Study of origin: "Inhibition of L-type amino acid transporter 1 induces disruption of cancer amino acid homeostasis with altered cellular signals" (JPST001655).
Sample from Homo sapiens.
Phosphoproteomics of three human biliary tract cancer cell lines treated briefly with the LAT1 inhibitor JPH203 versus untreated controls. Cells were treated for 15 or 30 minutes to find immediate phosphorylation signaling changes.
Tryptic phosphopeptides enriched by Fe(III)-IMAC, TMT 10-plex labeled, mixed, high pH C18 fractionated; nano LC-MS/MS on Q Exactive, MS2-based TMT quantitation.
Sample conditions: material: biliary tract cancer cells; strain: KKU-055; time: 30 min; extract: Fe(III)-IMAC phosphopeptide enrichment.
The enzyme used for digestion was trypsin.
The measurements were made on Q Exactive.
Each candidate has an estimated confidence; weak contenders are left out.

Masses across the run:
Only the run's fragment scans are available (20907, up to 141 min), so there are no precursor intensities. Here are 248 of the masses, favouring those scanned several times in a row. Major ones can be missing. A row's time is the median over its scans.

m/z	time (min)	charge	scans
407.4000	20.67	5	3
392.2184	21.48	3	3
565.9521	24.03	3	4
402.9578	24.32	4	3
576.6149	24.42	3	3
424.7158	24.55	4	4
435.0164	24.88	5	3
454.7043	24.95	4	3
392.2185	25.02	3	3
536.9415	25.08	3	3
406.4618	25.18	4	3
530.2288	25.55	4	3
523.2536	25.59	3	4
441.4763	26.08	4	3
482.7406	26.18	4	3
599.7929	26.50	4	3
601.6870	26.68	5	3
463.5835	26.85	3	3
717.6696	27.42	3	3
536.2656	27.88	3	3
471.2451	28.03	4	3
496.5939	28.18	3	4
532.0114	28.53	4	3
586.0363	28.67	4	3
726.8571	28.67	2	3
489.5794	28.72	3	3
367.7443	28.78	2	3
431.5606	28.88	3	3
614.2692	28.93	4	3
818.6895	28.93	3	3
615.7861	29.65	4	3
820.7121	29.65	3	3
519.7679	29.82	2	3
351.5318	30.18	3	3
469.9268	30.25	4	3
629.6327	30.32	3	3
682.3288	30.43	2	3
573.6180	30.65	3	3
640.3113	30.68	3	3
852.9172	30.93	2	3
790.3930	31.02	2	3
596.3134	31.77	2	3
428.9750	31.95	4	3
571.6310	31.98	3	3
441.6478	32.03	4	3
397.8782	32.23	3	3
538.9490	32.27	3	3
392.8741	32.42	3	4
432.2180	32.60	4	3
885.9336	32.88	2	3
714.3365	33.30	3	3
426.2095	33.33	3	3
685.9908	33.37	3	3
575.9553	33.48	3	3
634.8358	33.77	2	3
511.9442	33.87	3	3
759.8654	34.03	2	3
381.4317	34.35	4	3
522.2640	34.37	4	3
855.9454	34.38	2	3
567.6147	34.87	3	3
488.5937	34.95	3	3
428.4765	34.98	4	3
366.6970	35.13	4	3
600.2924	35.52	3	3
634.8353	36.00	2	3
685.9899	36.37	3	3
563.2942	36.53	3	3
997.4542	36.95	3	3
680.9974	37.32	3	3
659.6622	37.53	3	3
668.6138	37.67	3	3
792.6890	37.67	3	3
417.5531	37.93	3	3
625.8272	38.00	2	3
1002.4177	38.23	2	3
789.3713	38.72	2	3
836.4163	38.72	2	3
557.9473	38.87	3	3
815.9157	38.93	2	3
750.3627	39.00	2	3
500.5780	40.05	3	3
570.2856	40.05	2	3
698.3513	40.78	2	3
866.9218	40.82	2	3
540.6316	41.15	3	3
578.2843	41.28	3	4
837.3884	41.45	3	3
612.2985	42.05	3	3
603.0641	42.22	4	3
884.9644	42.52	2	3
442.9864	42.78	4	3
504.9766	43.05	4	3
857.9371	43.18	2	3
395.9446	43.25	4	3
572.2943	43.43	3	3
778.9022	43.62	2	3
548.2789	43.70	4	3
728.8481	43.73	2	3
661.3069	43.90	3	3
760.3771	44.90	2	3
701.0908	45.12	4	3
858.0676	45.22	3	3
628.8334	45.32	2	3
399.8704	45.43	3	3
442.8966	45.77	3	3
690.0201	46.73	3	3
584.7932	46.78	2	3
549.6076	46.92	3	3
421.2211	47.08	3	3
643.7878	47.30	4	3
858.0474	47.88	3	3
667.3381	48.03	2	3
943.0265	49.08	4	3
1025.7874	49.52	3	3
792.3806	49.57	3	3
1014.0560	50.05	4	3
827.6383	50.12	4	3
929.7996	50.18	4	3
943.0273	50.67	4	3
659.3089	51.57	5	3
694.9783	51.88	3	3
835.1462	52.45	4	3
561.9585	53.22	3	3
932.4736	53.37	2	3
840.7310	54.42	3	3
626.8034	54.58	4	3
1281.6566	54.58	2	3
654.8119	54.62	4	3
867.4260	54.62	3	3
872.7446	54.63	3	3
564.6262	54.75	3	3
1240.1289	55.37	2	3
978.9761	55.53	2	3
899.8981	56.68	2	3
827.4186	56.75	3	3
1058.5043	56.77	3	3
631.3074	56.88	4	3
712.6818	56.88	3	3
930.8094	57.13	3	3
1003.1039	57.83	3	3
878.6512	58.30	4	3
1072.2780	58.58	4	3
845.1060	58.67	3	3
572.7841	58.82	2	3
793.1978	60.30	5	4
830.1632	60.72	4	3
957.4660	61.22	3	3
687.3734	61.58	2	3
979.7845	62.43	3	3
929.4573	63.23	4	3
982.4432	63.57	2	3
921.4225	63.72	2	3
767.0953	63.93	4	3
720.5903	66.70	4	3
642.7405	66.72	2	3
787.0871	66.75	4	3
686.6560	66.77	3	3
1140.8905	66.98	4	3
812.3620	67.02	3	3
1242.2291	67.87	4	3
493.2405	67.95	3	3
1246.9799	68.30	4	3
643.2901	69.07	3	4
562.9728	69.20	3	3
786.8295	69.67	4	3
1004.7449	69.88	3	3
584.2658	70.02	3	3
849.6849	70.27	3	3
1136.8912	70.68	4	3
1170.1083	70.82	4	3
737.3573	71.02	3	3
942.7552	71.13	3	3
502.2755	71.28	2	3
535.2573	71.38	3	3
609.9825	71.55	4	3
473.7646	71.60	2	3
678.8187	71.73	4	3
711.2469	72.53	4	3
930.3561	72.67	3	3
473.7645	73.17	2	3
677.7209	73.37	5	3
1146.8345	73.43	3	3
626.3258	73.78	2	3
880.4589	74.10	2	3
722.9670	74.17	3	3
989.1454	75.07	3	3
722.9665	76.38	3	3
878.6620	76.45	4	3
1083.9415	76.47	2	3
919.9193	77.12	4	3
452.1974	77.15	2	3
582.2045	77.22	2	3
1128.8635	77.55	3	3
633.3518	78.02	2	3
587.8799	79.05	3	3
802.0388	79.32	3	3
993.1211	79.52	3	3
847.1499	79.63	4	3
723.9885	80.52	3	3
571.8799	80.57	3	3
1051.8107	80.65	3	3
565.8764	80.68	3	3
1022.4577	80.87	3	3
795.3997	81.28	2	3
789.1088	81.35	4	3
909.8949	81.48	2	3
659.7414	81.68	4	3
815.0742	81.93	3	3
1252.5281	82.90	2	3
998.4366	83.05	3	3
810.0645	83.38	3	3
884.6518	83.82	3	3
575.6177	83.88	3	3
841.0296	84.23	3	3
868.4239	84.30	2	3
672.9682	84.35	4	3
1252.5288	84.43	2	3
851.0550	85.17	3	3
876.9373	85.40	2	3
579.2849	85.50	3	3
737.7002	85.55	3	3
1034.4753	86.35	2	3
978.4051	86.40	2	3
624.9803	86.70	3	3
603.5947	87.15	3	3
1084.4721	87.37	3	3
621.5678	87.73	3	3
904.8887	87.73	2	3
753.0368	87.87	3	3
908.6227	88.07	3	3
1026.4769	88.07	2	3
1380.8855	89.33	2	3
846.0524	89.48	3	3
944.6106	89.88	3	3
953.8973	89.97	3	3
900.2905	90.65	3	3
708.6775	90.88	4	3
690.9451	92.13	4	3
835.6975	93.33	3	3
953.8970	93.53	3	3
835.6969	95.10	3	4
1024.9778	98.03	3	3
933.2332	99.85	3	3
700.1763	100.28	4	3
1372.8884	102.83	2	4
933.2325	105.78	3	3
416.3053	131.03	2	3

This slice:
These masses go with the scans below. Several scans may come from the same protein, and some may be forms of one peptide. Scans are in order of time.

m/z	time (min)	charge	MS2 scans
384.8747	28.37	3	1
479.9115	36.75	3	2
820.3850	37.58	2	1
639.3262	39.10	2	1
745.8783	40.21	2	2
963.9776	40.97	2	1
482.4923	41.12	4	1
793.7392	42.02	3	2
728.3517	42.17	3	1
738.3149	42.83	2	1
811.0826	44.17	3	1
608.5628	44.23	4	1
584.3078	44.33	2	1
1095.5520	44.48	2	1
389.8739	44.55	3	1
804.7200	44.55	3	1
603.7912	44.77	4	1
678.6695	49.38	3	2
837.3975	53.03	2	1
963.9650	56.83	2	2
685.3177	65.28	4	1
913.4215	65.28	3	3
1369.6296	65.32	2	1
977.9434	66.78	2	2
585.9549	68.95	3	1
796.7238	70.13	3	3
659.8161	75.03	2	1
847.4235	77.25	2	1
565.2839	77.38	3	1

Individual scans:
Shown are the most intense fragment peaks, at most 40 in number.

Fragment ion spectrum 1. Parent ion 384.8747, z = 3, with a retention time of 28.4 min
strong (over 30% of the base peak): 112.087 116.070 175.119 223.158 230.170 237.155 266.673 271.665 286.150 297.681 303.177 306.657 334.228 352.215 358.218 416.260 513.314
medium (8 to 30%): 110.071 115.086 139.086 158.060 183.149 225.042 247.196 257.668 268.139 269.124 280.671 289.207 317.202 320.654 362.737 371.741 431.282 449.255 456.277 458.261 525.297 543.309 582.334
Shortlist:
* [TMT6plex]-SRS[Phospho]PIQR - 0.50
* [TMT6plex]-SRS[Phospho]PLQR - 0.50
Leucine and isoleucine cannot be told apart here.
Source protein: E3 ubiquitin-protein ligase RNF6 (RNF6, Q9Y252) (or a close relative)
Interpreted peaks (top candidate): Imm-R-NH3 (112.087), y1 (175.119), whole tag (230.170), b2++ (237.155), b3-H3PO4++ (271.665), y2-NH3 (286.150), a1 (289.207), y2 (303.177), b1 (317.202), b3++ (320.654), p-H3PO4+++ (352.215), y3 (416.260), b2-NH3 (456.277), y4 (513.314), y5-H3PO4 (582.334)

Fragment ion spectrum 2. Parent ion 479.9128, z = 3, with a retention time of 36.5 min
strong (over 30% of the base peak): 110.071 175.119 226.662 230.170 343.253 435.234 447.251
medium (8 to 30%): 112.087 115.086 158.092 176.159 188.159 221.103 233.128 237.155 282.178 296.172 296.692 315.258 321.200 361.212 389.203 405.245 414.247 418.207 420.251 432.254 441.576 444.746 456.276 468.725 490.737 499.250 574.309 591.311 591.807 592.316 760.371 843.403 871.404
Shortlist:
* [TMT6plex]-LHT[Phospho]GERPYR - 0.50
* [TMT6plex]-IHT[Phospho]GERPYR - 0.50
Leucine and isoleucine cannot be told apart here.
Source protein: Zinc finger protein 316 (ZNF316, A6NFI3) (or a close relative)
Interpreted peaks (top candidate): Imm-H (110.071), Imm-R-NH3 (112.087), y1-NH3 (158.092), y1 (175.119), whole tag (230.170), b3-H3PO4++ (282.178), y4++ (296.172), a1 (315.258), b1 (343.253), y6++ (389.203), y3-NH3 (418.207), y3 (435.234), p-H3PO4+++ (447.251), y8-H3PO4++ (499.250), y4-NH3 (574.309), y6-NH3 (760.371)

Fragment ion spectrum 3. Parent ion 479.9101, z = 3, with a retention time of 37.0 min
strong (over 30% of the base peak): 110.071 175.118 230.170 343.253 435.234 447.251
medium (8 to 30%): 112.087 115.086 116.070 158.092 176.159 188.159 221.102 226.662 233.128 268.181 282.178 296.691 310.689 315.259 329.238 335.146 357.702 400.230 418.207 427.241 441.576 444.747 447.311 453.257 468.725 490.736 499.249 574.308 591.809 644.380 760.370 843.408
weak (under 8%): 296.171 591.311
Shortlist:
* [TMT6plex]-LHT[Phospho]GERPYR - 0.50
* [TMT6plex]-IHT[Phospho]GERPYR - 0.50
Leucine and isoleucine cannot be told apart here.
Source protein: Zinc finger protein 316 (ZNF316, A6NFI3) (or a close relative)
Interpreted peaks (top candidate): Imm-H (110.071), Imm-R-NH3 (112.087), y1-NH3 (158.092), y1 (175.118), whole tag (230.170), b3-H3PO4++ (282.178), y4++ (296.171), b4-H3PO4++ (310.689), a1 (315.259), b1 (343.253), y3-NH3 (418.207), y3 (435.234), p-H3PO4+++ (447.251), b6-H3PO4++ (453.257), y8-H3PO4++ (499.249), y4-NH3 (574.308), y6-NH3 (760.370)

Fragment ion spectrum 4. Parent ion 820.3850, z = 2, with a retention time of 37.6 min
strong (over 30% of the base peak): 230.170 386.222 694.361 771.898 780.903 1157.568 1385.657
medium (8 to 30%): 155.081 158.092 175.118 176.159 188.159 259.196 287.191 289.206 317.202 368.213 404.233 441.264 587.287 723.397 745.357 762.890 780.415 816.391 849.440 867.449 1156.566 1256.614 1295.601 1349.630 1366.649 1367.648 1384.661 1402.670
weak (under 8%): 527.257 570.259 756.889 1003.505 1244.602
Shortlist:
* [TMT6plex]-SS[Phospho]PGSVAASPSGGGGR - 0.75
* [TMT6plex]-SSPGS[Phospho]VAASPSGGGGR - 0.15
Positional isomers that this scan does not fully resolve.
Source protein: Oxysterol-binding protein-related protein 10 (OSBPL10, Q9BXB5)
Interpreted peaks (top candidate): y1-NH3 (158.092), y1 (175.118), whole tag (230.170), a1 (289.206), b1 (317.202), b2-H3PO4 (386.222), y7-NH3 (570.259), y7 (587.287), y9 (745.357), y10 (816.391), y14 (1156.566)

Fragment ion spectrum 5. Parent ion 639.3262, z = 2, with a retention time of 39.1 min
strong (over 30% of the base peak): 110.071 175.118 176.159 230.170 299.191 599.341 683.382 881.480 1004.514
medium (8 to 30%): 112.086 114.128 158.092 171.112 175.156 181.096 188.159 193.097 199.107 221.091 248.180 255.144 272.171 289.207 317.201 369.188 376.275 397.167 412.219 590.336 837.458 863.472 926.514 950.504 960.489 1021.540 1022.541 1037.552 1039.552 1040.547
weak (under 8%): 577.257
Shortlist:
* [TMT6plex]-S[Phospho]PTPTVNPR - 0.99
Source protein: HMG box transcription factor BBX (BBX, Q8WY36)
Interpreted peaks: Imm-R-NH3 (112.086), y1-NH3 (158.092), y1 (175.118), whole tag (230.170), y2-NH3 (255.144), y2 (272.171), y3-NH3 (369.188), b1 (397.167), int(PTVN) (412.219), b3-H2O (577.257), p-H3PO4++ (590.336), y6 (683.382), y8-H2O (863.472), y8 (881.480)

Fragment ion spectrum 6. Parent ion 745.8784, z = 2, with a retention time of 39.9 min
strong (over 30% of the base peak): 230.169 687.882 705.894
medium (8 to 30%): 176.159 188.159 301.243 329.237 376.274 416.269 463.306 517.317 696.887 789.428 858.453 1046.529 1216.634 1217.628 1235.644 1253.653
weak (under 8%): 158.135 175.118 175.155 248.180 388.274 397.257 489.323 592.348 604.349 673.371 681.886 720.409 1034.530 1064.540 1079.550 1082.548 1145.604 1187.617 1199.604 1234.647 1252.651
Shortlist:
* [TMT6plex]-VSTSS[Phospho]QESK[TMT6plex] - 0.98
Source protein: Zinc finger CCCH domain-containing protein 14 (ZC3H14, Q6PJT7)
Interpreted peaks: whole tag (230.169), a1 (301.243), b1 (329.237), y1 (376.274), a2 (388.274), b2 (416.269), y2 (463.306), a3 (489.323), b3 (517.317), y3 (592.348), b4 (604.349), b5-H3PO4 (673.371), p-H3PO4++ (696.887), y4 (720.409), y5-H3PO4 (789.428), y8-H3PO4 (1064.540)

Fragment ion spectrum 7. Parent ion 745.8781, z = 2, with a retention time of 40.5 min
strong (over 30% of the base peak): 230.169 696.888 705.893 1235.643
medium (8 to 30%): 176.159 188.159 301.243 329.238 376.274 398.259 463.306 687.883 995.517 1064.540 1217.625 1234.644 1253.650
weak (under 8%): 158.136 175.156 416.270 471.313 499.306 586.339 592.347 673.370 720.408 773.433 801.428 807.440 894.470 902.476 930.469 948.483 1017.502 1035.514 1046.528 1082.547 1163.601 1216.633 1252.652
The same precursor as scan 6. A modification may sit on another residue here, which would move the fragments between the two sites. The peaks in common include that scan's b1, y1, y2, y3 and y4.
Shortlist:
* [TMT6plex]-VS[Phospho]TSSQESK[TMT6plex] - 0.85
* [TMT6plex]-VST[Phospho]SSQESK[TMT6plex] - 0.15
Positional isomers that this scan does not fully resolve.
Source protein: Zinc finger CCCH domain-containing protein 14 (ZC3H14, Q6PJT7)
Interpreted peaks (top candidate): whole tag (230.169), a1 (301.243), b1 (329.238), y1 (376.274), b2-H3PO4 (398.259), y2 (463.306), b3-H3PO4 (499.306), b4-H3PO4 (586.339), y3 (592.347), b5-H3PO4 (673.370), p-H3PO4++ (696.888), y4 (720.408), b6-H3PO4 (801.428), y5 (807.440), y6 (894.470), b7-H3PO4 (930.469), y7 (995.517), b8-H3PO4 (1017.502), y8-H3PO4 (1064.540)

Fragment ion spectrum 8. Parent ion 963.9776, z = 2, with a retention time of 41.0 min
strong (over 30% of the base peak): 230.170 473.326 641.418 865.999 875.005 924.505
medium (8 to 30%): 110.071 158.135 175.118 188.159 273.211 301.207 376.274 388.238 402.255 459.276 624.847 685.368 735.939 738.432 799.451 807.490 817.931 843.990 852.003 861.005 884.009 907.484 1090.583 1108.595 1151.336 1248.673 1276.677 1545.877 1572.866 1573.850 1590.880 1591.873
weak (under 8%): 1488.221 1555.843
Shortlist:
* [TMT6plex]-ASAPERT[Phospho]PS[Phospho]PAPK[TMT6plex] - 0.99
Source protein: Isoform 2 of 28S rRNA (cytosine-C(5))-methyltransferase (NSUN5, Q96P11-2) (or a close relative)
Interpreted peaks: whole tag (230.170), a1 (273.211), b1 (301.207), y1 (376.274), b2 (388.238), b3 (459.276), y2 (473.326), y4 (641.418), b5 (685.368), y6-H3PO4 (807.490), b7-H3PO4 (924.505)

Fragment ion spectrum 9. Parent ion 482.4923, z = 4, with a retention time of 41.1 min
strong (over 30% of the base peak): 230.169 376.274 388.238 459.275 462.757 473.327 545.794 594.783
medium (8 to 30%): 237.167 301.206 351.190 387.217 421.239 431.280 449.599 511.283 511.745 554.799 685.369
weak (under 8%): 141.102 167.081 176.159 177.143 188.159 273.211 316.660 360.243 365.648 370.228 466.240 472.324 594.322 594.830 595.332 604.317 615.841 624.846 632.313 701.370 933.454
Same neutral mass as scan 8, in a different charge state and at about the same time. Recurring here: scan 8's b1, b2, b3, b5, y1 and y2.
Shortlist:
* [TMT6plex]-ASAPERT[Phospho]PS[Phospho]PAPK[TMT6plex] - 0.99
Source protein: Isoform 2 of 28S rRNA (cytosine-C(5))-methyltransferase (NSUN5, Q96P11-2) (or a close relative)
Interpreted peaks: whole tag (230.169), y2++ (237.167), a1 (273.211), b1 (301.206), a2 (360.243), b2-H2O (370.228), y1 (376.274), b2 (388.238), b6++ (421.239), a3 (431.280), b3 (459.275), b7-H3PO4++ (462.757), y2 (473.327), b8-H3PO4++ (511.283), b7++ (511.745), b9-H3PO4++ (594.783), b5 (685.369)

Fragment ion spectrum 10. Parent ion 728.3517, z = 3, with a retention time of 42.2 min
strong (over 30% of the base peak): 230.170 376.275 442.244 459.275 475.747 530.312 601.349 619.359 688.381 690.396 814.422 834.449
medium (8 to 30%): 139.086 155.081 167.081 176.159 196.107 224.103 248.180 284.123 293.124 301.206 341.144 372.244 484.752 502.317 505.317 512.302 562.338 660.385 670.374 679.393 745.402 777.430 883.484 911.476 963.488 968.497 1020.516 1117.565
Shortlist:
* [TMT6plex]-AASAASGS[Phospho]PGPGEGSAGGEK[TMT6plex] - 0.99
Source protein: Transcription intermediary factor 1-beta (TRIM28, Q13263)
Interpreted peaks: int(PG) (155.081), whole tag (230.170), int(PGE) (284.123), b1 (301.206), int(GPGE) (341.144), b2 (372.244), y1 (376.275), b3 (459.275), a4 (502.317), y2 (505.317), b4-H2O (512.302), b4 (530.312), y3 (562.338), b5 (601.349), y4 (619.359), a6 (660.385), b6-H2O (670.374), b6 (688.381), y5 (690.396), b7 (745.402), y6 (777.430), b8-H3PO4 (814.422), y7 (834.449), b9-H3PO4 (911.476), y8 (963.488), b10-H3PO4 (968.497), y9 (1020.516), y10 (1117.565)

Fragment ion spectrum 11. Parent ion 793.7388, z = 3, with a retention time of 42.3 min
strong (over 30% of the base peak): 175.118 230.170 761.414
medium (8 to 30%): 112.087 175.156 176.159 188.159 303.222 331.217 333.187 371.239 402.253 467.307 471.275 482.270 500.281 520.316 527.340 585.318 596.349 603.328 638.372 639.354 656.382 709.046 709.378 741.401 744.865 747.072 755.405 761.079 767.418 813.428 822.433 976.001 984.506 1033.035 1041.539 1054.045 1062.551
Shortlist:
* [TMT6plex]-RTAS[Phospho]NPK[TMT6plex]VENEDEPVR - 0.50
* [TMT6plex]-RT[Phospho]ASNPK[TMT6plex]VENEDEPVR - 0.40
Positional isomers that this scan does not fully resolve.
Source protein: Isoform 2 of Phosphatidylinositol 4-kinase beta (PI4KB, Q9UBF8-2)
Interpreted peaks (top candidate): Imm-R-NH3 (112.087), y1 (175.118), whole tag (230.170), y3 (371.239), y4-H2O (482.270), y4 (500.281), p-H3PO4+++ (761.079), b9++ (761.414), b15-H3PO4++ (1054.045)

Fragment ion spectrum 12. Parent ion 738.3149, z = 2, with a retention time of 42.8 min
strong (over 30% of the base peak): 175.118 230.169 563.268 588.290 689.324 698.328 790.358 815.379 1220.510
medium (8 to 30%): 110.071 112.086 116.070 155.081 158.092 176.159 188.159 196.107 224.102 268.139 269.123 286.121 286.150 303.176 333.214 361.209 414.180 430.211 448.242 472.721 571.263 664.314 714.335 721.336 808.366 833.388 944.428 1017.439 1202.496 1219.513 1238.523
Shortlist:
* [TMT6plex]-MSDTGS[Phospho]PGMQR - 0.99
Source protein: Kinesin-like protein KIF1B (KIF1B, O60333)
Interpreted peaks: Imm-R-NH3 (112.086), int(PG) (155.081), y1-NH3 (158.092), y1 (175.118), whole tag (230.169), int(PGM) (286.121), y2-NH3 (286.150), y2 (303.176), a1 (333.214), b1 (361.209), int(PGMQ) (414.180), b2 (448.242), b3 (563.268), y5-NH3 (571.263), y5 (588.290), b4 (664.314), p-H3PO4++ (689.324), y7-H3PO4 (714.335), b5 (721.336), b6-H3PO4 (790.358), y8-H3PO4 (815.379), b8-H3PO4 (944.428), y10-H3PO4 (1017.439)

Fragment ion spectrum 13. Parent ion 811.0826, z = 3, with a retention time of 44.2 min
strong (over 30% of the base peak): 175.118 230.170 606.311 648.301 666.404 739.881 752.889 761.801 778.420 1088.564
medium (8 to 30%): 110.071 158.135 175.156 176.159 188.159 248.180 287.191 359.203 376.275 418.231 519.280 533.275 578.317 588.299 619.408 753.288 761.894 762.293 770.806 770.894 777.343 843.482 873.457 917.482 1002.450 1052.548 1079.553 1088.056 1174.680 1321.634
Shortlist:
* [TMT6plex]-TSDDEVGS[Phospho]PK[TMT6plex]EESRK[TMT6plex] - 0.99
Source protein: Aftiphilin (AFTPH, Q6ULP2)
Interpreted peaks: whole tag (230.170), y1 (376.275), b3 (533.275), y3 (619.408), b4 (648.301), y7++ (666.404), b5 (777.343), y9++ (778.420), y11-H3PO4++ (843.482), b8-H3PO4 (1002.450)

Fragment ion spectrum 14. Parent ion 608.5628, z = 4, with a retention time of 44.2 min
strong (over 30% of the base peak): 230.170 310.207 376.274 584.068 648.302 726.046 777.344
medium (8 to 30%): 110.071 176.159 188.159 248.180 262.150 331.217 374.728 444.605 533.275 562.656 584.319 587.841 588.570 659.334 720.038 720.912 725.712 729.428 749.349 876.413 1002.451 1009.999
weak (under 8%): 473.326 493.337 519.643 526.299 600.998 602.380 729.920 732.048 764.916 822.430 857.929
Same neutral mass as scan 13, at another charge and at about the same time. Recurring here: scan 13's b3, b4, b5 and y1.
Shortlist:
* [TMT6plex]-TSDDEVGS[Phospho]PK[TMT6plex]EESRK[TMT6plex] - 0.99
Source protein: Aftiphilin (AFTPH, Q6ULP2)
Interpreted peaks: whole tag (230.170), y3++ (310.207), b1 (331.217), y4++ (374.728), y1 (376.274), y7+++ (444.605), b3 (533.275), p-H3PO4++++ (584.068), p-H3PO4++++ 13C (584.319), y3-NH3 (602.380), b4 (648.302), y9-H3PO4++ (729.428), a5 (749.349), b5 (777.344), b12-H3PO4++ (857.929), b6 (876.413), b8-H3PO4 (1002.451)

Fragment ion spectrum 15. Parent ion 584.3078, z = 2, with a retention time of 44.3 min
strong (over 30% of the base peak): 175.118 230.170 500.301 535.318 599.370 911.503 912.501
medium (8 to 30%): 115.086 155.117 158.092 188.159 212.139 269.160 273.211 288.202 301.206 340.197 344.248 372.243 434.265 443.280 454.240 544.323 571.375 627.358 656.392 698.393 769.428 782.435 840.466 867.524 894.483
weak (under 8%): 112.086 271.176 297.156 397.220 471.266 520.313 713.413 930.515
Shortlist:
* [TMT6plex]-AAAGVGGS[Phospho]LR - 0.99
Source protein: Leucine zipper putative tumor suppressor 2 (LZTS2, Q9BRK4)
Interpreted peaks: Imm-R-NH3 (112.086), y1-NH3 (158.092), y1 (175.118), whole tag (230.170), y2-NH3 (271.176), a1 (273.211), y2 (288.202), b1 (301.206), a2 (344.248), b2 (372.243), b3 (443.280), y5-H3PO4 (471.266), b4 (500.301), p-H3PO4++ (535.318), a5 (571.375), b5 (599.370), y7-H3PO4 (627.358), b6 (656.392), y8-H3PO4 (698.393), b7 (713.413), y9-H3PO4 (769.428), b8-H3PO4 (782.435)

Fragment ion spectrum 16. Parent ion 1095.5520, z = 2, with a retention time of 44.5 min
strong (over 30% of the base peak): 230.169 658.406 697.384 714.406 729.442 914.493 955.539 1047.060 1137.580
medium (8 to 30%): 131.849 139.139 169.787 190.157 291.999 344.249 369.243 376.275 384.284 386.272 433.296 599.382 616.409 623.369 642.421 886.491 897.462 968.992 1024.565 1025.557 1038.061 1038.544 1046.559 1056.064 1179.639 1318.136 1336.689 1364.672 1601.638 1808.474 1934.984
Shortlist:
* [TMT6plex]-RVNDAEPGS[Phospho]PEAPQGK[TMT6plex] - 0.99
Source protein: ATP-dependent RNA helicase DDX51 (DDX51, Q8N8A6)
Interpreted peaks: whole tag (230.169), y1 (376.275), b1 (386.272), y2 (433.296), b3 (599.382), y4 (658.406), b4-NH3 (697.384), b4 (714.406), y5 (729.442), a6 (886.491), b6-NH3 (897.462), b6 (914.493), y7 (955.539), y8-H3PO4 (1024.565), p-H3PO4++ (1046.559), b9-H3PO4 (1137.580)

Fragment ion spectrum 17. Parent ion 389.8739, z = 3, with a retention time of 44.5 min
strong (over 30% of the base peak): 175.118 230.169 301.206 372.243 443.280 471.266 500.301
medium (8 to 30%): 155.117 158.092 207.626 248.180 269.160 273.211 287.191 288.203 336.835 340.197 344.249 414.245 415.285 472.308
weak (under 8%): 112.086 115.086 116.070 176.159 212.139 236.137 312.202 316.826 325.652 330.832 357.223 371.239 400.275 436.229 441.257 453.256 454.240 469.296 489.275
Same neutral mass as scan 15, at another charge and at about the same time. Shared peaks include that scan's b1, b2, b3, b4, y1 and y2.
Shortlist:
* [TMT6plex]-AAAGVGGS[Phospho]LR - 0.99
Source protein: Leucine zipper putative tumor suppressor 2 (LZTS2, Q9BRK4)
Interpreted peaks: Imm-R-NH3 (112.086), y1-NH3 (158.092), y1 (175.118), y4-H3PO4++ (207.626), whole tag (230.169), y5-H3PO4++ (236.137), a1 (273.211), y2 (288.203), b1 (301.206), y6-H2O++ (325.652), a2 (344.249), y3-H3PO4 (357.223), b2 (372.243), y4-H3PO4 (414.245), a3 (415.285), b3 (443.280), y5-H3PO4 (471.266), a4 (472.308), b4 (500.301)

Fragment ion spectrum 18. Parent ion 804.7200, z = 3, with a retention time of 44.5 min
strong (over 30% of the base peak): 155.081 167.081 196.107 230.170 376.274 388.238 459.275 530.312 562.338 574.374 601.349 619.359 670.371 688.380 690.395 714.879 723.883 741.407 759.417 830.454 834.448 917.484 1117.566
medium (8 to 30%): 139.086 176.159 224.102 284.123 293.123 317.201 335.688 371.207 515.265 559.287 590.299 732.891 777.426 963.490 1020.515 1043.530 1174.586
Relative to scan 10, the neutral mass is about 229.10 Da heavier. The peaks in common include that scan's y3, y4, y5, y6, y7, y8, y9 and y10. Shifted by that mass: that scan's b1 to 530.312 (b4 here), b2 to 601.349 (b5 here), b3 to 688.380 (b6 here), b4 to 759.417 (b7 here), b5 to 830.454 (b8 here).
Shortlist:
* [TMT6plex]-SAAAASAASGS[Phospho]PGPGEGSAGGEK[TMT6plex] - 0.98
Source protein: Transcription intermediary factor 1-beta (TRIM28, Q13263)
Interpreted peaks: int(PG) (155.081), whole tag (230.170), int(PGE) (284.123), b1 (317.201), y1 (376.274), b2 (388.238), b3 (459.275), b4 (530.312), y10++ (559.287), y3 (562.338), b5 (601.349), y4 (619.359), b6-H2O (670.371), b6 (688.380), y5 (690.395), b7-H2O (741.407), b7 (759.417), y6 (777.426), b8 (830.454), y7 (834.448), b9 (917.484), y8 (963.490), y9 (1020.515), b11-H3PO4 (1043.530), y10 (1117.566), y11 (1174.586)

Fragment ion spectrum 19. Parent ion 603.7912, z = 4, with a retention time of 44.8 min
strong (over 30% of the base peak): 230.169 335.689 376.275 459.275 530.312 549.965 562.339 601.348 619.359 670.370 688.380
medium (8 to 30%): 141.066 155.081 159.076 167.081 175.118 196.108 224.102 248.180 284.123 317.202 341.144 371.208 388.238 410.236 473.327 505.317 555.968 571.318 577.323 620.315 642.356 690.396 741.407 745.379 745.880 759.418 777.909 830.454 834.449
Same neutral mass as scan 18, at another charge and at about the same time. Recurring here: that scan's b6, b7, b8, y1, y3, y4, y5 and y7.
Shortlist:
* [TMT6plex]-SAAAASAASGS[Phospho]PGPGEGSAGGEK[TMT6plex] - 0.80
* [TMT6plex]-SAAAASAAS[Phospho]GSPGPGEGSAGGEK[TMT6plex] - 0.15
Positional isomers that this scan does not fully resolve.
Source protein: Transcription intermediary factor 1-beta (TRIM28, Q13263)
Interpreted peaks (top candidate): int(AS-H2O) (141.066), int(PG) (155.081), int(AS) (159.076), whole tag (230.169), int(PGE) (284.123), b1 (317.202), int(GPGE) (341.144), y1 (376.275), b2 (388.238), b3 (459.275), y2 (505.317), b4 (530.312), y3 (562.339), b5 (601.348), y4 (619.359), b6-H2O (670.370), b6 (688.380), y5 (690.396), b7-H2O (741.407), b7 (759.418), b8 (830.454), y7 (834.449)

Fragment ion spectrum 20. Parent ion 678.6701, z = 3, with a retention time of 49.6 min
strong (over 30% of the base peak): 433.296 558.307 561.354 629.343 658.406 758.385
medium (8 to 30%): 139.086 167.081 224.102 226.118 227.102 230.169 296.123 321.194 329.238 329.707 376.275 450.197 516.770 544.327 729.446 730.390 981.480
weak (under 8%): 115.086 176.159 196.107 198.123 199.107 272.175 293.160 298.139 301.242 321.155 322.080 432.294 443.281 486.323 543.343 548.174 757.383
Relative to scan 16, this peptide measures about 156.10 Da lighter. Recurring here: scan 16's y1, y2, y4 and y5. Shifted by that mass: that scan's b3 to 443.281 (b2 here), b4 to 558.307 (b3 here), b6 to 758.385 (b5 here).
Shortlist:
* [TMT6plex]-VNDAEPGS[Phospho]PEAPQGK[TMT6plex] - 0.99
Source protein: ATP-dependent RNA helicase DDX51 (DDX51, Q8N8A6)
Interpreted peaks: int(PQ-CO) (198.123), int(EP-CO) (199.107), int(PQ) (226.118), int(EP) (227.102), whole tag (230.169), int(AEP) (298.139), a1 (301.242), y4-NH3++ (321.194), int(PGS[Phospho]) (322.080), b1 (329.238), y4++ (329.707), y1 (376.275), y2 (433.296), b2 (443.281), y3-H2O (543.343), y3-NH3 (544.327), int(PGS[Phospho]PE) (548.174), b3 (558.307), y3 (561.354), b4 (629.343), y4 (658.406), y5 (729.446), a5 (730.390), b5 (758.385), b8-H3PO4 (981.480)

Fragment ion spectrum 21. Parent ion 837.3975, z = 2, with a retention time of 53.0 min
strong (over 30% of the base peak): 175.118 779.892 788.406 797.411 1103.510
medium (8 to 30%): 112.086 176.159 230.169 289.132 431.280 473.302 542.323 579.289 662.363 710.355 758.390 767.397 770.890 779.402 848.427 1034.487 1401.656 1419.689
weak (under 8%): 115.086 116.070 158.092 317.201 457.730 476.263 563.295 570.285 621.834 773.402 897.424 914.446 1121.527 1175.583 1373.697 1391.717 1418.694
Shortlist:
* [TMT6plex]-SRS[Phospho]GEGEVSGLMR - 0.99
Source protein: Transcription intermediary factor 1-beta (TRIM28, Q13263)
Interpreted peaks: Imm-R-NH3 (112.086), y1-NH3 (158.092), y1 (175.118), whole tag (230.169), y2-NH3 (289.132), b1 (317.201), b7-H3PO4++ (457.730), b2 (473.302), y4 (476.263), b3-H3PO4 (542.323), y5 (563.295), b10-H3PO4++ (579.289), y6 (662.363), y7-H2O (773.402), p-H3PO4++ (788.406), y8 (848.427), b7-H3PO4 (914.446), y10 (1034.487), y11-H3PO4 (1103.510)

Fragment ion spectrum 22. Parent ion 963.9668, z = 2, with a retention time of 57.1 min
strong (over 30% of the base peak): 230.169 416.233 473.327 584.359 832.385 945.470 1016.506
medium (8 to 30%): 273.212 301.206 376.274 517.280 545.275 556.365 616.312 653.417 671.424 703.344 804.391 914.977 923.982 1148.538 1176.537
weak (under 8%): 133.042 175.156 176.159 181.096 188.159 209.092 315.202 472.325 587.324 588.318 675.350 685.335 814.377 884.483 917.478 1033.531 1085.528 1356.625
Shortlist:
* [TMT6plex]-ADEASELAC[Carbamidomethyl]PT[Phospho]PK[TMT6plex] - 0.99
Source protein: Fatty acid synthase (FASN, P49327)
Interpreted peaks: Imm-C(cam) (133.042), whole tag (230.169), a1 (273.212), b1 (301.206), y1 (376.274), b2 (416.233), y2 (473.327), a3 (517.280), b3 (545.275), y3-H3PO4 (556.365), a4 (588.318), b4 (616.312), y4-H3PO4 (653.417), a5 (675.350), b5-H2O (685.335), b5 (703.344), a6 (804.391), b6-H2O (814.377), b6 (832.385), y6-H3PO4 (884.483), p-H3PO4++ (914.977), a7 (917.478), b7 (945.470), b8 (1016.506), a9 (1148.538), b9 (1176.537), b11-H3PO4 (1356.625)

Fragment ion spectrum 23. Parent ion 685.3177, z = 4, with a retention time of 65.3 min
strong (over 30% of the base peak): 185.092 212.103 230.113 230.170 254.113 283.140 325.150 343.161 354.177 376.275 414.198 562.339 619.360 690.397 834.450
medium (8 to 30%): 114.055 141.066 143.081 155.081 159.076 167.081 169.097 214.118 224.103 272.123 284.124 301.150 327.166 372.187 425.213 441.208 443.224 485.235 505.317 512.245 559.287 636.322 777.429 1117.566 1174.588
Shortlist:
* [Acetyl]-AASAAAASAAAASAASGS[Phospho]PGPGEGSAGGEK[TMT6plex] - 0.35
* [Acetyl]-AASAAAAS[Phospho]AAAASAASGSPGPGEGSAGGEK[TMT6plex] - 0.30
* [Acetyl]-AASAAAASAAAAS[Phospho]AASGSPGPGEGSAGGEK[TMT6plex] - 0.15
* [Acetyl]-AASAAAASAAAASAAS[Phospho]GSPGPGEGSAGGEK[TMT6plex] - 0.10
Positional isomers that this scan does not fully resolve.
Source protein: Transcription intermediary factor 1-beta (TRIM28, Q13263)
Interpreted peaks (top candidate): b1 (114.055), int(AS-H2O) (141.066), int(AA) (143.081), int(PG) (155.081), int(AS) (159.076), b2-H2O (167.081), b2 (185.092), int(GPG) (212.103), int(AAA) (214.118), int(ASA) (230.113), whole tag (230.170), b3-H2O (254.113), b3 (272.123), int(PGE) (284.124), int(ASAA) (301.150), b4-H2O (325.150), b4 (343.161), y1 (376.275), b5 (414.198), b6 (485.235), y2 (505.317), y10++ (559.287), y3 (562.339), y4 (619.360), y12++ (636.322), y5 (690.397), y6 (777.429), y7 (834.450), y10 (1117.566), y11 (1174.588)

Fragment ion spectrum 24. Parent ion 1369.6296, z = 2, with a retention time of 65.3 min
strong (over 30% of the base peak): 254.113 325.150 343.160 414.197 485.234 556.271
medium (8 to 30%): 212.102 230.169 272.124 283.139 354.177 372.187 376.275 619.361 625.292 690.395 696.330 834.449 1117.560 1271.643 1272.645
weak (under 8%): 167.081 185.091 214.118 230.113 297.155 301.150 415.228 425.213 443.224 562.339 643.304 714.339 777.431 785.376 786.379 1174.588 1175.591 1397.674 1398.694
Compared with scan 18, the neutral mass is about 326.11 Da heavier. The peaks in common include scan 18's y1, y3, y4, y5, y6, y7, y10 and y11. Shifted by that mass: scan 18's b1 to 643.304 (b8 here), b2 to 714.339 (b9 here), b3 to 785.376 (b10 here).
Shortlist:
* [Acetyl]-AASAAAASAAAASAASGS[Phospho]PGPGEGSAGGEK[TMT6plex] - 0.75
* [Acetyl]-AASAAAASAAAASAAS[Phospho]GSPGPGEGSAGGEK[TMT6plex] - 0.15
* [Acetyl]-AASAAAASAAAAS[Phospho]AASGSPGPGEGSAGGEK[TMT6plex] - 0.05
Positional isomers that this scan does not fully resolve.
Source protein: Transcription intermediary factor 1-beta (TRIM28, Q13263)
Interpreted peaks (top candidate): b2-H2O (167.081), b2 (185.091), int(GPG) (212.102), int(AAA) (214.118), int(ASA) (230.113), whole tag (230.169), b3-H2O (254.113), b3 (272.124), int(ASAA) (301.150), b4-H2O (325.150), b4 (343.160), y1 (376.275), b5 (414.197), b6 (485.234), b7 (556.271), y3 (562.339), y4 (619.361), b8-H2O (625.292), b8 (643.304), y5 (690.395), b9-H2O (696.330), b9 (714.339), y6 (777.431), b10 (785.376), y7 (834.449), y10 (1117.560), y11 (1174.588), y11 13C (1175.591), y12 (1271.643), y12 13C (1272.645), y14-H3PO4 (1397.674)

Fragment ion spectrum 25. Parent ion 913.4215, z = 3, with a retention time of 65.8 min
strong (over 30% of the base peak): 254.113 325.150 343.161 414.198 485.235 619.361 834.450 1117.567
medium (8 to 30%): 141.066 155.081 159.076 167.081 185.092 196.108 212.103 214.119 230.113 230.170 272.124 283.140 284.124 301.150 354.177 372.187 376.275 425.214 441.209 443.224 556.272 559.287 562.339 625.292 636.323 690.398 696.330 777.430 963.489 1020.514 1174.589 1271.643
Shortlist:
* [Acetyl]-AASAAAASAAAASAASGS[Phospho]PGPGEGSAGGEK[TMT6plex] - 0.35
* [Acetyl]-AASAAAASAAAAS[Phospho]AASGSPGPGEGSAGGEK[TMT6plex] - 0.25
* [Acetyl]-AASAAAAS[Phospho]AAAASAASGSPGPGEGSAGGEK[TMT6plex] - 0.20
* [Acetyl]-AASAAAASAAAASAAS[Phospho]GSPGPGEGSAGGEK[TMT6plex] - 0.15
Positional isomers that this scan does not fully resolve.
Source protein: Transcription intermediary factor 1-beta (TRIM28, Q13263)
Interpreted peaks (top candidate): int(AS-H2O) (141.066), int(PG) (155.081), int(AS) (159.076), b2-H2O (167.081), b2 (185.092), int(GPG) (212.103), int(AAA) (214.119), int(ASA) (230.113), whole tag (230.170), b3-H2O (254.113), b3 (272.124), int(PGE) (284.124), int(ASAA) (301.150), b4-H2O (325.150), b4 (343.161), y1 (376.275), b5 (414.198), b6 (485.235), b7 (556.272), y10++ (559.287), y3 (562.339), y4 (619.361), b8-H2O (625.292), y12++ (636.323), y5 (690.398), b9-H2O (696.330), y6 (777.430), y7 (834.450), y8 (963.489), y9 (1020.514), y10 (1117.567), y11 (1174.589), y12 (1271.643)

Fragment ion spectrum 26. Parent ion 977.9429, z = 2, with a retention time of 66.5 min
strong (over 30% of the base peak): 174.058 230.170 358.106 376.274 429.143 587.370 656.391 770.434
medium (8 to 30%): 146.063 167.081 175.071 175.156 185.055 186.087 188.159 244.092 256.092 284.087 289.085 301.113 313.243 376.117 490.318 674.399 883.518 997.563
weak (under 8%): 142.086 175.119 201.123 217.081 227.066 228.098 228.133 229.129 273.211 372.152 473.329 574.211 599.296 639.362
Shortlist:
* [Acetyl]-MDSAGQDINLNS[Phospho]PNK[TMT6plex] - 0.99
Source protein: Tumor protein D54 (TPD52L2, O43399)
Interpreted peaks: a1 (146.063), b1 (174.058), int(GQ) (186.087), int(IN) (228.133), whole tag (230.170), int(QD) (244.092), b2 (289.085), int(GQD) (301.113), b3-H2O (358.106), int(AGQD) (372.152), b3 (376.117), y1 (376.274), b4-H2O (429.143), y2 (490.318), y3 (587.370), y4-H3PO4 (656.391), y5-H3PO4 (770.434), y6-H3PO4 (883.518), y7-H3PO4 (997.563)

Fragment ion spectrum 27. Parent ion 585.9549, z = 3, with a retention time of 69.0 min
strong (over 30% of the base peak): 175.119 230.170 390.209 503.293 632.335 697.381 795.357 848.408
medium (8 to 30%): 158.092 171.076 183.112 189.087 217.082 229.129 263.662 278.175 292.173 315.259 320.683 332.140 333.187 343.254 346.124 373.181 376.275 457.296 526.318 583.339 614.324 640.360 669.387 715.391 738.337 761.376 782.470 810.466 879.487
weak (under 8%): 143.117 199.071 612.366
Shortlist:
* [TMT6plex]-LNS[Phospho]GGGLSEELGSAR - 0.99
Source protein: Histone-lysine N-methyltransferase EHMT2 (EHMT2, Q96KQ7)
Interpreted peaks: y1-NH3 (158.092), y1 (175.119), int(SE-CO) (189.087), int(SE-H2O) (199.071), int(SE) (217.082), y2-NH3 (229.129), whole tag (230.170), a1 (315.259), y3 (333.187), b1 (343.254), int(SEE) (346.124), y4-NH3 (373.181), y4 (390.209), b2 (457.296), y5 (503.293), b3-H3PO4 (526.318), b4-H3PO4 (583.339), y6-H2O (614.324), y6 (632.335), b5-H3PO4 (640.360), b6-H3PO4 (697.381), b5 (738.337), y7 (761.376), b6 (795.357), b7-H3PO4 (810.466), y8 (848.408)

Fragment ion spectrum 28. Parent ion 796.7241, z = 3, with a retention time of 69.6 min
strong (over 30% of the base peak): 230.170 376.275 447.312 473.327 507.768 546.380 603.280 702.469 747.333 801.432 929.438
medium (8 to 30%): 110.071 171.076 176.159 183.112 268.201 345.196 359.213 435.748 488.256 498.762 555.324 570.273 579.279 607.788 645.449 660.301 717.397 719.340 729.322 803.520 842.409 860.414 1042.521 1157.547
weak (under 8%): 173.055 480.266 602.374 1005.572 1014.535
Shortlist:
* [TMT6plex]-EEDGSLS[Phospho]LDGADSTGVVAK[TMT6plex] - 0.99
Source protein: Transcription intermediary factor 1-beta (TRIM28, Q13263)
Interpreted peaks: int(DG) (173.055), whole tag (230.170), b1 (359.213), y1 (376.275), y2 (447.312), b2 (488.256), y3 (546.380), b3 (603.280), y4 (645.449), b4 (660.301), y5 (702.469), a5 (719.340), b5-H2O (729.322), b5 (747.333), y6 (803.520), b6-H2O (842.409), b6 (860.414), b7-H3PO4 (929.438), y8 (1005.572), b8-H3PO4 (1042.521), b9-H3PO4 (1157.547)

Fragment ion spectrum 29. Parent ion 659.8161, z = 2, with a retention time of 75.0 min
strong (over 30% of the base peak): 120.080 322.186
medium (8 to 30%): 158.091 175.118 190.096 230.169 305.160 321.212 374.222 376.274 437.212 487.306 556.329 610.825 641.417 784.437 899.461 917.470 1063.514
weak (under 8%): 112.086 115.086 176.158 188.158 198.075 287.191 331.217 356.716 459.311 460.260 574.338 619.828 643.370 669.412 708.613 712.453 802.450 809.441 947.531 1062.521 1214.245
Shortlist:
* [TMT6plex]-GSLS[Phospho]LDDFR - 0.99
Source protein: Sorting nexin-14 (SNX14, Q9Y5W7)
Interpreted peaks: Imm-R-NH3 (112.086), Imm-F (120.080), y1-NH3 (158.091), y1 (175.118), whole tag (230.169), b1 (287.191), y2-NH3 (305.160), y2 (322.186), b2 (374.222), y3 (437.212), a3 (459.311), b3 (487.306), b4-H3PO4 (556.329), p-H3PO4++ (610.825), b5-H3PO4 (669.412), b6-H3PO4 (784.437), b7-H3PO4 (899.461)

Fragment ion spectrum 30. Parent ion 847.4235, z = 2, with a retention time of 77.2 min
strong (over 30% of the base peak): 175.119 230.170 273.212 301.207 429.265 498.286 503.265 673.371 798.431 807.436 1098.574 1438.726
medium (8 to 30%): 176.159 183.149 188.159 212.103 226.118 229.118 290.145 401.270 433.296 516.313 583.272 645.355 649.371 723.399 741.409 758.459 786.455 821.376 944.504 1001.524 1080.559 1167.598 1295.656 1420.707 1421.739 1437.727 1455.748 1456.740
Shortlist:
* [TMT6plex]-AQS[Phospho]PGAVEEILDR - 0.99
Source protein: BET1-like protein (BET1L, Q9NYM9)
Interpreted peaks: y1 (175.119), int(PGA) (226.118), int(VE) (229.118), whole tag (230.170), a1 (273.212), y2 (290.145), b1 (301.207), a2 (401.270), b2 (429.265), b3-H3PO4 (498.286), y4 (516.313), int(PGAVEE) (583.272), y5 (645.355), b6-H3PO4 (723.399), p-H3PO4++ (798.431), b6 (821.376), y8 (944.504), y9 (1001.524), b9-H3PO4 (1080.559), y10 (1098.574), y11-H3PO4 (1167.598), y12-H3PO4 (1295.656), b12-H3PO4 (1421.739)

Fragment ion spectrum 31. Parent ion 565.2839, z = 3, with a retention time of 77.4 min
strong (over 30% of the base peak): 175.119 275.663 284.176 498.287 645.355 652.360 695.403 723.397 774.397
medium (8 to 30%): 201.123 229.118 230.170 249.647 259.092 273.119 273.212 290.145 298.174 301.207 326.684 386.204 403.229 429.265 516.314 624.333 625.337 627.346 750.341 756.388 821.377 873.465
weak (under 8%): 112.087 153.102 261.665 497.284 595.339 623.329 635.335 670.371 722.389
The same neutral mass as scan 30, at another charge and at about the same time. Shared peaks include scan 30's b1, b2, b6, y1, y2, y4 and y5.
Shortlist:
* [TMT6plex]-AQS[Phospho]PGAVEEILDR - 0.99
Source protein: BET1-like protein (BET1L, Q9NYM9)
Interpreted peaks: Imm-R-NH3 (112.087), y1 (175.119), int(VE-CO) (201.123), int(VE) (229.118), whole tag (230.170), int(EE) (259.092), y2-NH3 (273.119), a1 (273.212), y2 (290.145), b1 (301.207), y3-NH3 (386.204), y3 (403.229), b2 (429.265), b3-H3PO4 (498.287), y4 (516.314), b4-H3PO4 (595.339), y5-H2O (627.346), y5 (645.355), b5-H3PO4 (652.360), b6-H3PO4 (723.397), b5 (750.341), y6-H2O (756.388), y6 (774.397), b6 (821.377), y7 (873.465)

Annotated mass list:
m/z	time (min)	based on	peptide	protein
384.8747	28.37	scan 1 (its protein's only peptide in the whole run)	[TMT6plex]-SRS[Phospho]PIQR (I or L uncertain)	RNF6 (or a close relative) (rests on one peptide)
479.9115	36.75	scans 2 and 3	[TMT6plex]-LHT[Phospho]GERPYR (I or L uncertain)	ZNF316 (or a close relative)
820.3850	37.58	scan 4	[TMT6plex]-SS[Phospho]PGSVAASPSGGGGR (site uncertain)	OSBPL10
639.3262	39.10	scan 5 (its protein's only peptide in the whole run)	[TMT6plex]-S[Phospho]PTPTVNPR	BBX (rests on one peptide)
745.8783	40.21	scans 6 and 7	[TMT6plex]-VSTSS[Phospho]QESK[TMT6plex]	ZC3H14
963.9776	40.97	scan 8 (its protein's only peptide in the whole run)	[TMT6plex]-ASAPERT[Phospho]PS[Phospho]PAPK[TMT6plex]	NSUN5 (or a close relative) (rests on one peptide)
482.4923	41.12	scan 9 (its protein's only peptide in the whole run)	[TMT6plex]-ASAPERT[Phospho]PS[Phospho]PAPK[TMT6plex]	NSUN5 (or a close relative) (rests on one peptide)
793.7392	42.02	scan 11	[TMT6plex]-RTAS[Phospho]NPK[TMT6plex]VENEDEPVR (site uncertain)	PI4KB
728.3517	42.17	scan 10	[TMT6plex]-AASAASGS[Phospho]PGPGEGSAGGEK[TMT6plex]	TRIM28
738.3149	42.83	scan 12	[TMT6plex]-MSDTGS[Phospho]PGMQR	KIF1B
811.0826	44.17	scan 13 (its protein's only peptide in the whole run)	[TMT6plex]-TSDDEVGS[Phospho]PK[TMT6plex]EESRK[TMT6plex]	AFTPH (rests on one peptide)
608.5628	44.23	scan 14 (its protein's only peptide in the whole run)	[TMT6plex]-TSDDEVGS[Phospho]PK[TMT6plex]EESRK[TMT6plex]	AFTPH (rests on one peptide)
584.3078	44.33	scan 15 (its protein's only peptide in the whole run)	[TMT6plex]-AAAGVGGS[Phospho]LR	LZTS2 (rests on one peptide)
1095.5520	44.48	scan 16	[TMT6plex]-RVNDAEPGS[Phospho]PEAPQGK[TMT6plex]	DDX51
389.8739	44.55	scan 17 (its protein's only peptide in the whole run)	[TMT6plex]-AAAGVGGS[Phospho]LR	LZTS2 (rests on one peptide)
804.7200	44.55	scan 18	[TMT6plex]-SAAAASAASGS[Phospho]PGPGEGSAGGEK[TMT6plex]	TRIM28
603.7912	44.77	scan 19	[TMT6plex]-SAAAASAASGS[Phospho]PGPGEGSAGGEK[TMT6plex] (site uncertain)	TRIM28
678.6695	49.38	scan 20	[TMT6plex]-VNDAEPGS[Phospho]PEAPQGK[TMT6plex]	DDX51
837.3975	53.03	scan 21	[TMT6plex]-SRS[Phospho]GEGEVSGLMR	TRIM28
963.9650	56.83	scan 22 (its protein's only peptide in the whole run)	[TMT6plex]-ADEASELAC[Carbamidomethyl]PT[Phospho]PK[TMT6plex]	FASN (rests on one peptide)
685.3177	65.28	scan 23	[Acetyl]-AASAAAASAAAASAASGS[Phospho]PGPGEGSAGGEK[TMT6plex] (site uncertain)	TRIM28
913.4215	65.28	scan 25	[Acetyl]-AASAAAASAAAASAASGS[Phospho]PGPGEGSAGGEK[TMT6plex] (site uncertain)	TRIM28
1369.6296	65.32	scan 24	[Acetyl]-AASAAAASAAAASAASGS[Phospho]PGPGEGSAGGEK[TMT6plex] (site uncertain)	TRIM28
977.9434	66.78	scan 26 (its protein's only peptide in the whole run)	[Acetyl]-MDSAGQDINLNS[Phospho]PNK[TMT6plex]	TPD52L2 (rests on one peptide)
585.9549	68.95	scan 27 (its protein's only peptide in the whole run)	[TMT6plex]-LNS[Phospho]GGGLSEELGSAR	EHMT2 (rests on one peptide)
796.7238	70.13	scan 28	[TMT6plex]-EEDGSLS[Phospho]LDGADSTGVVAK[TMT6plex]	TRIM28
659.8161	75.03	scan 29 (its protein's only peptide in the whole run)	[TMT6plex]-GSLS[Phospho]LDDFR	SNX14 (rests on one peptide)
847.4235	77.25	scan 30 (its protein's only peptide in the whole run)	[TMT6plex]-AQS[Phospho]PGAVEEILDR	BET1L (rests on one peptide)
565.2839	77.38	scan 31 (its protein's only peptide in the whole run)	[TMT6plex]-AQS[Phospho]PGAVEEILDR	BET1L (rests on one peptide)

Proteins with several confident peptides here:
- Scans 10, 18, 19, 21, 23, 24, 25 and 28: 5 peptides of Transcription intermediary factor 1-beta (TRIM28, Q13263). These scans cover residues 2-31, 471-483 and 677-695 of its 835 residues.
- Scans 16 and 20: 2 peptides of ATP-dependent RNA helicase DDX51 (DDX51, Q8N8A6). These scans cover residues 75-90 of its 666 residues.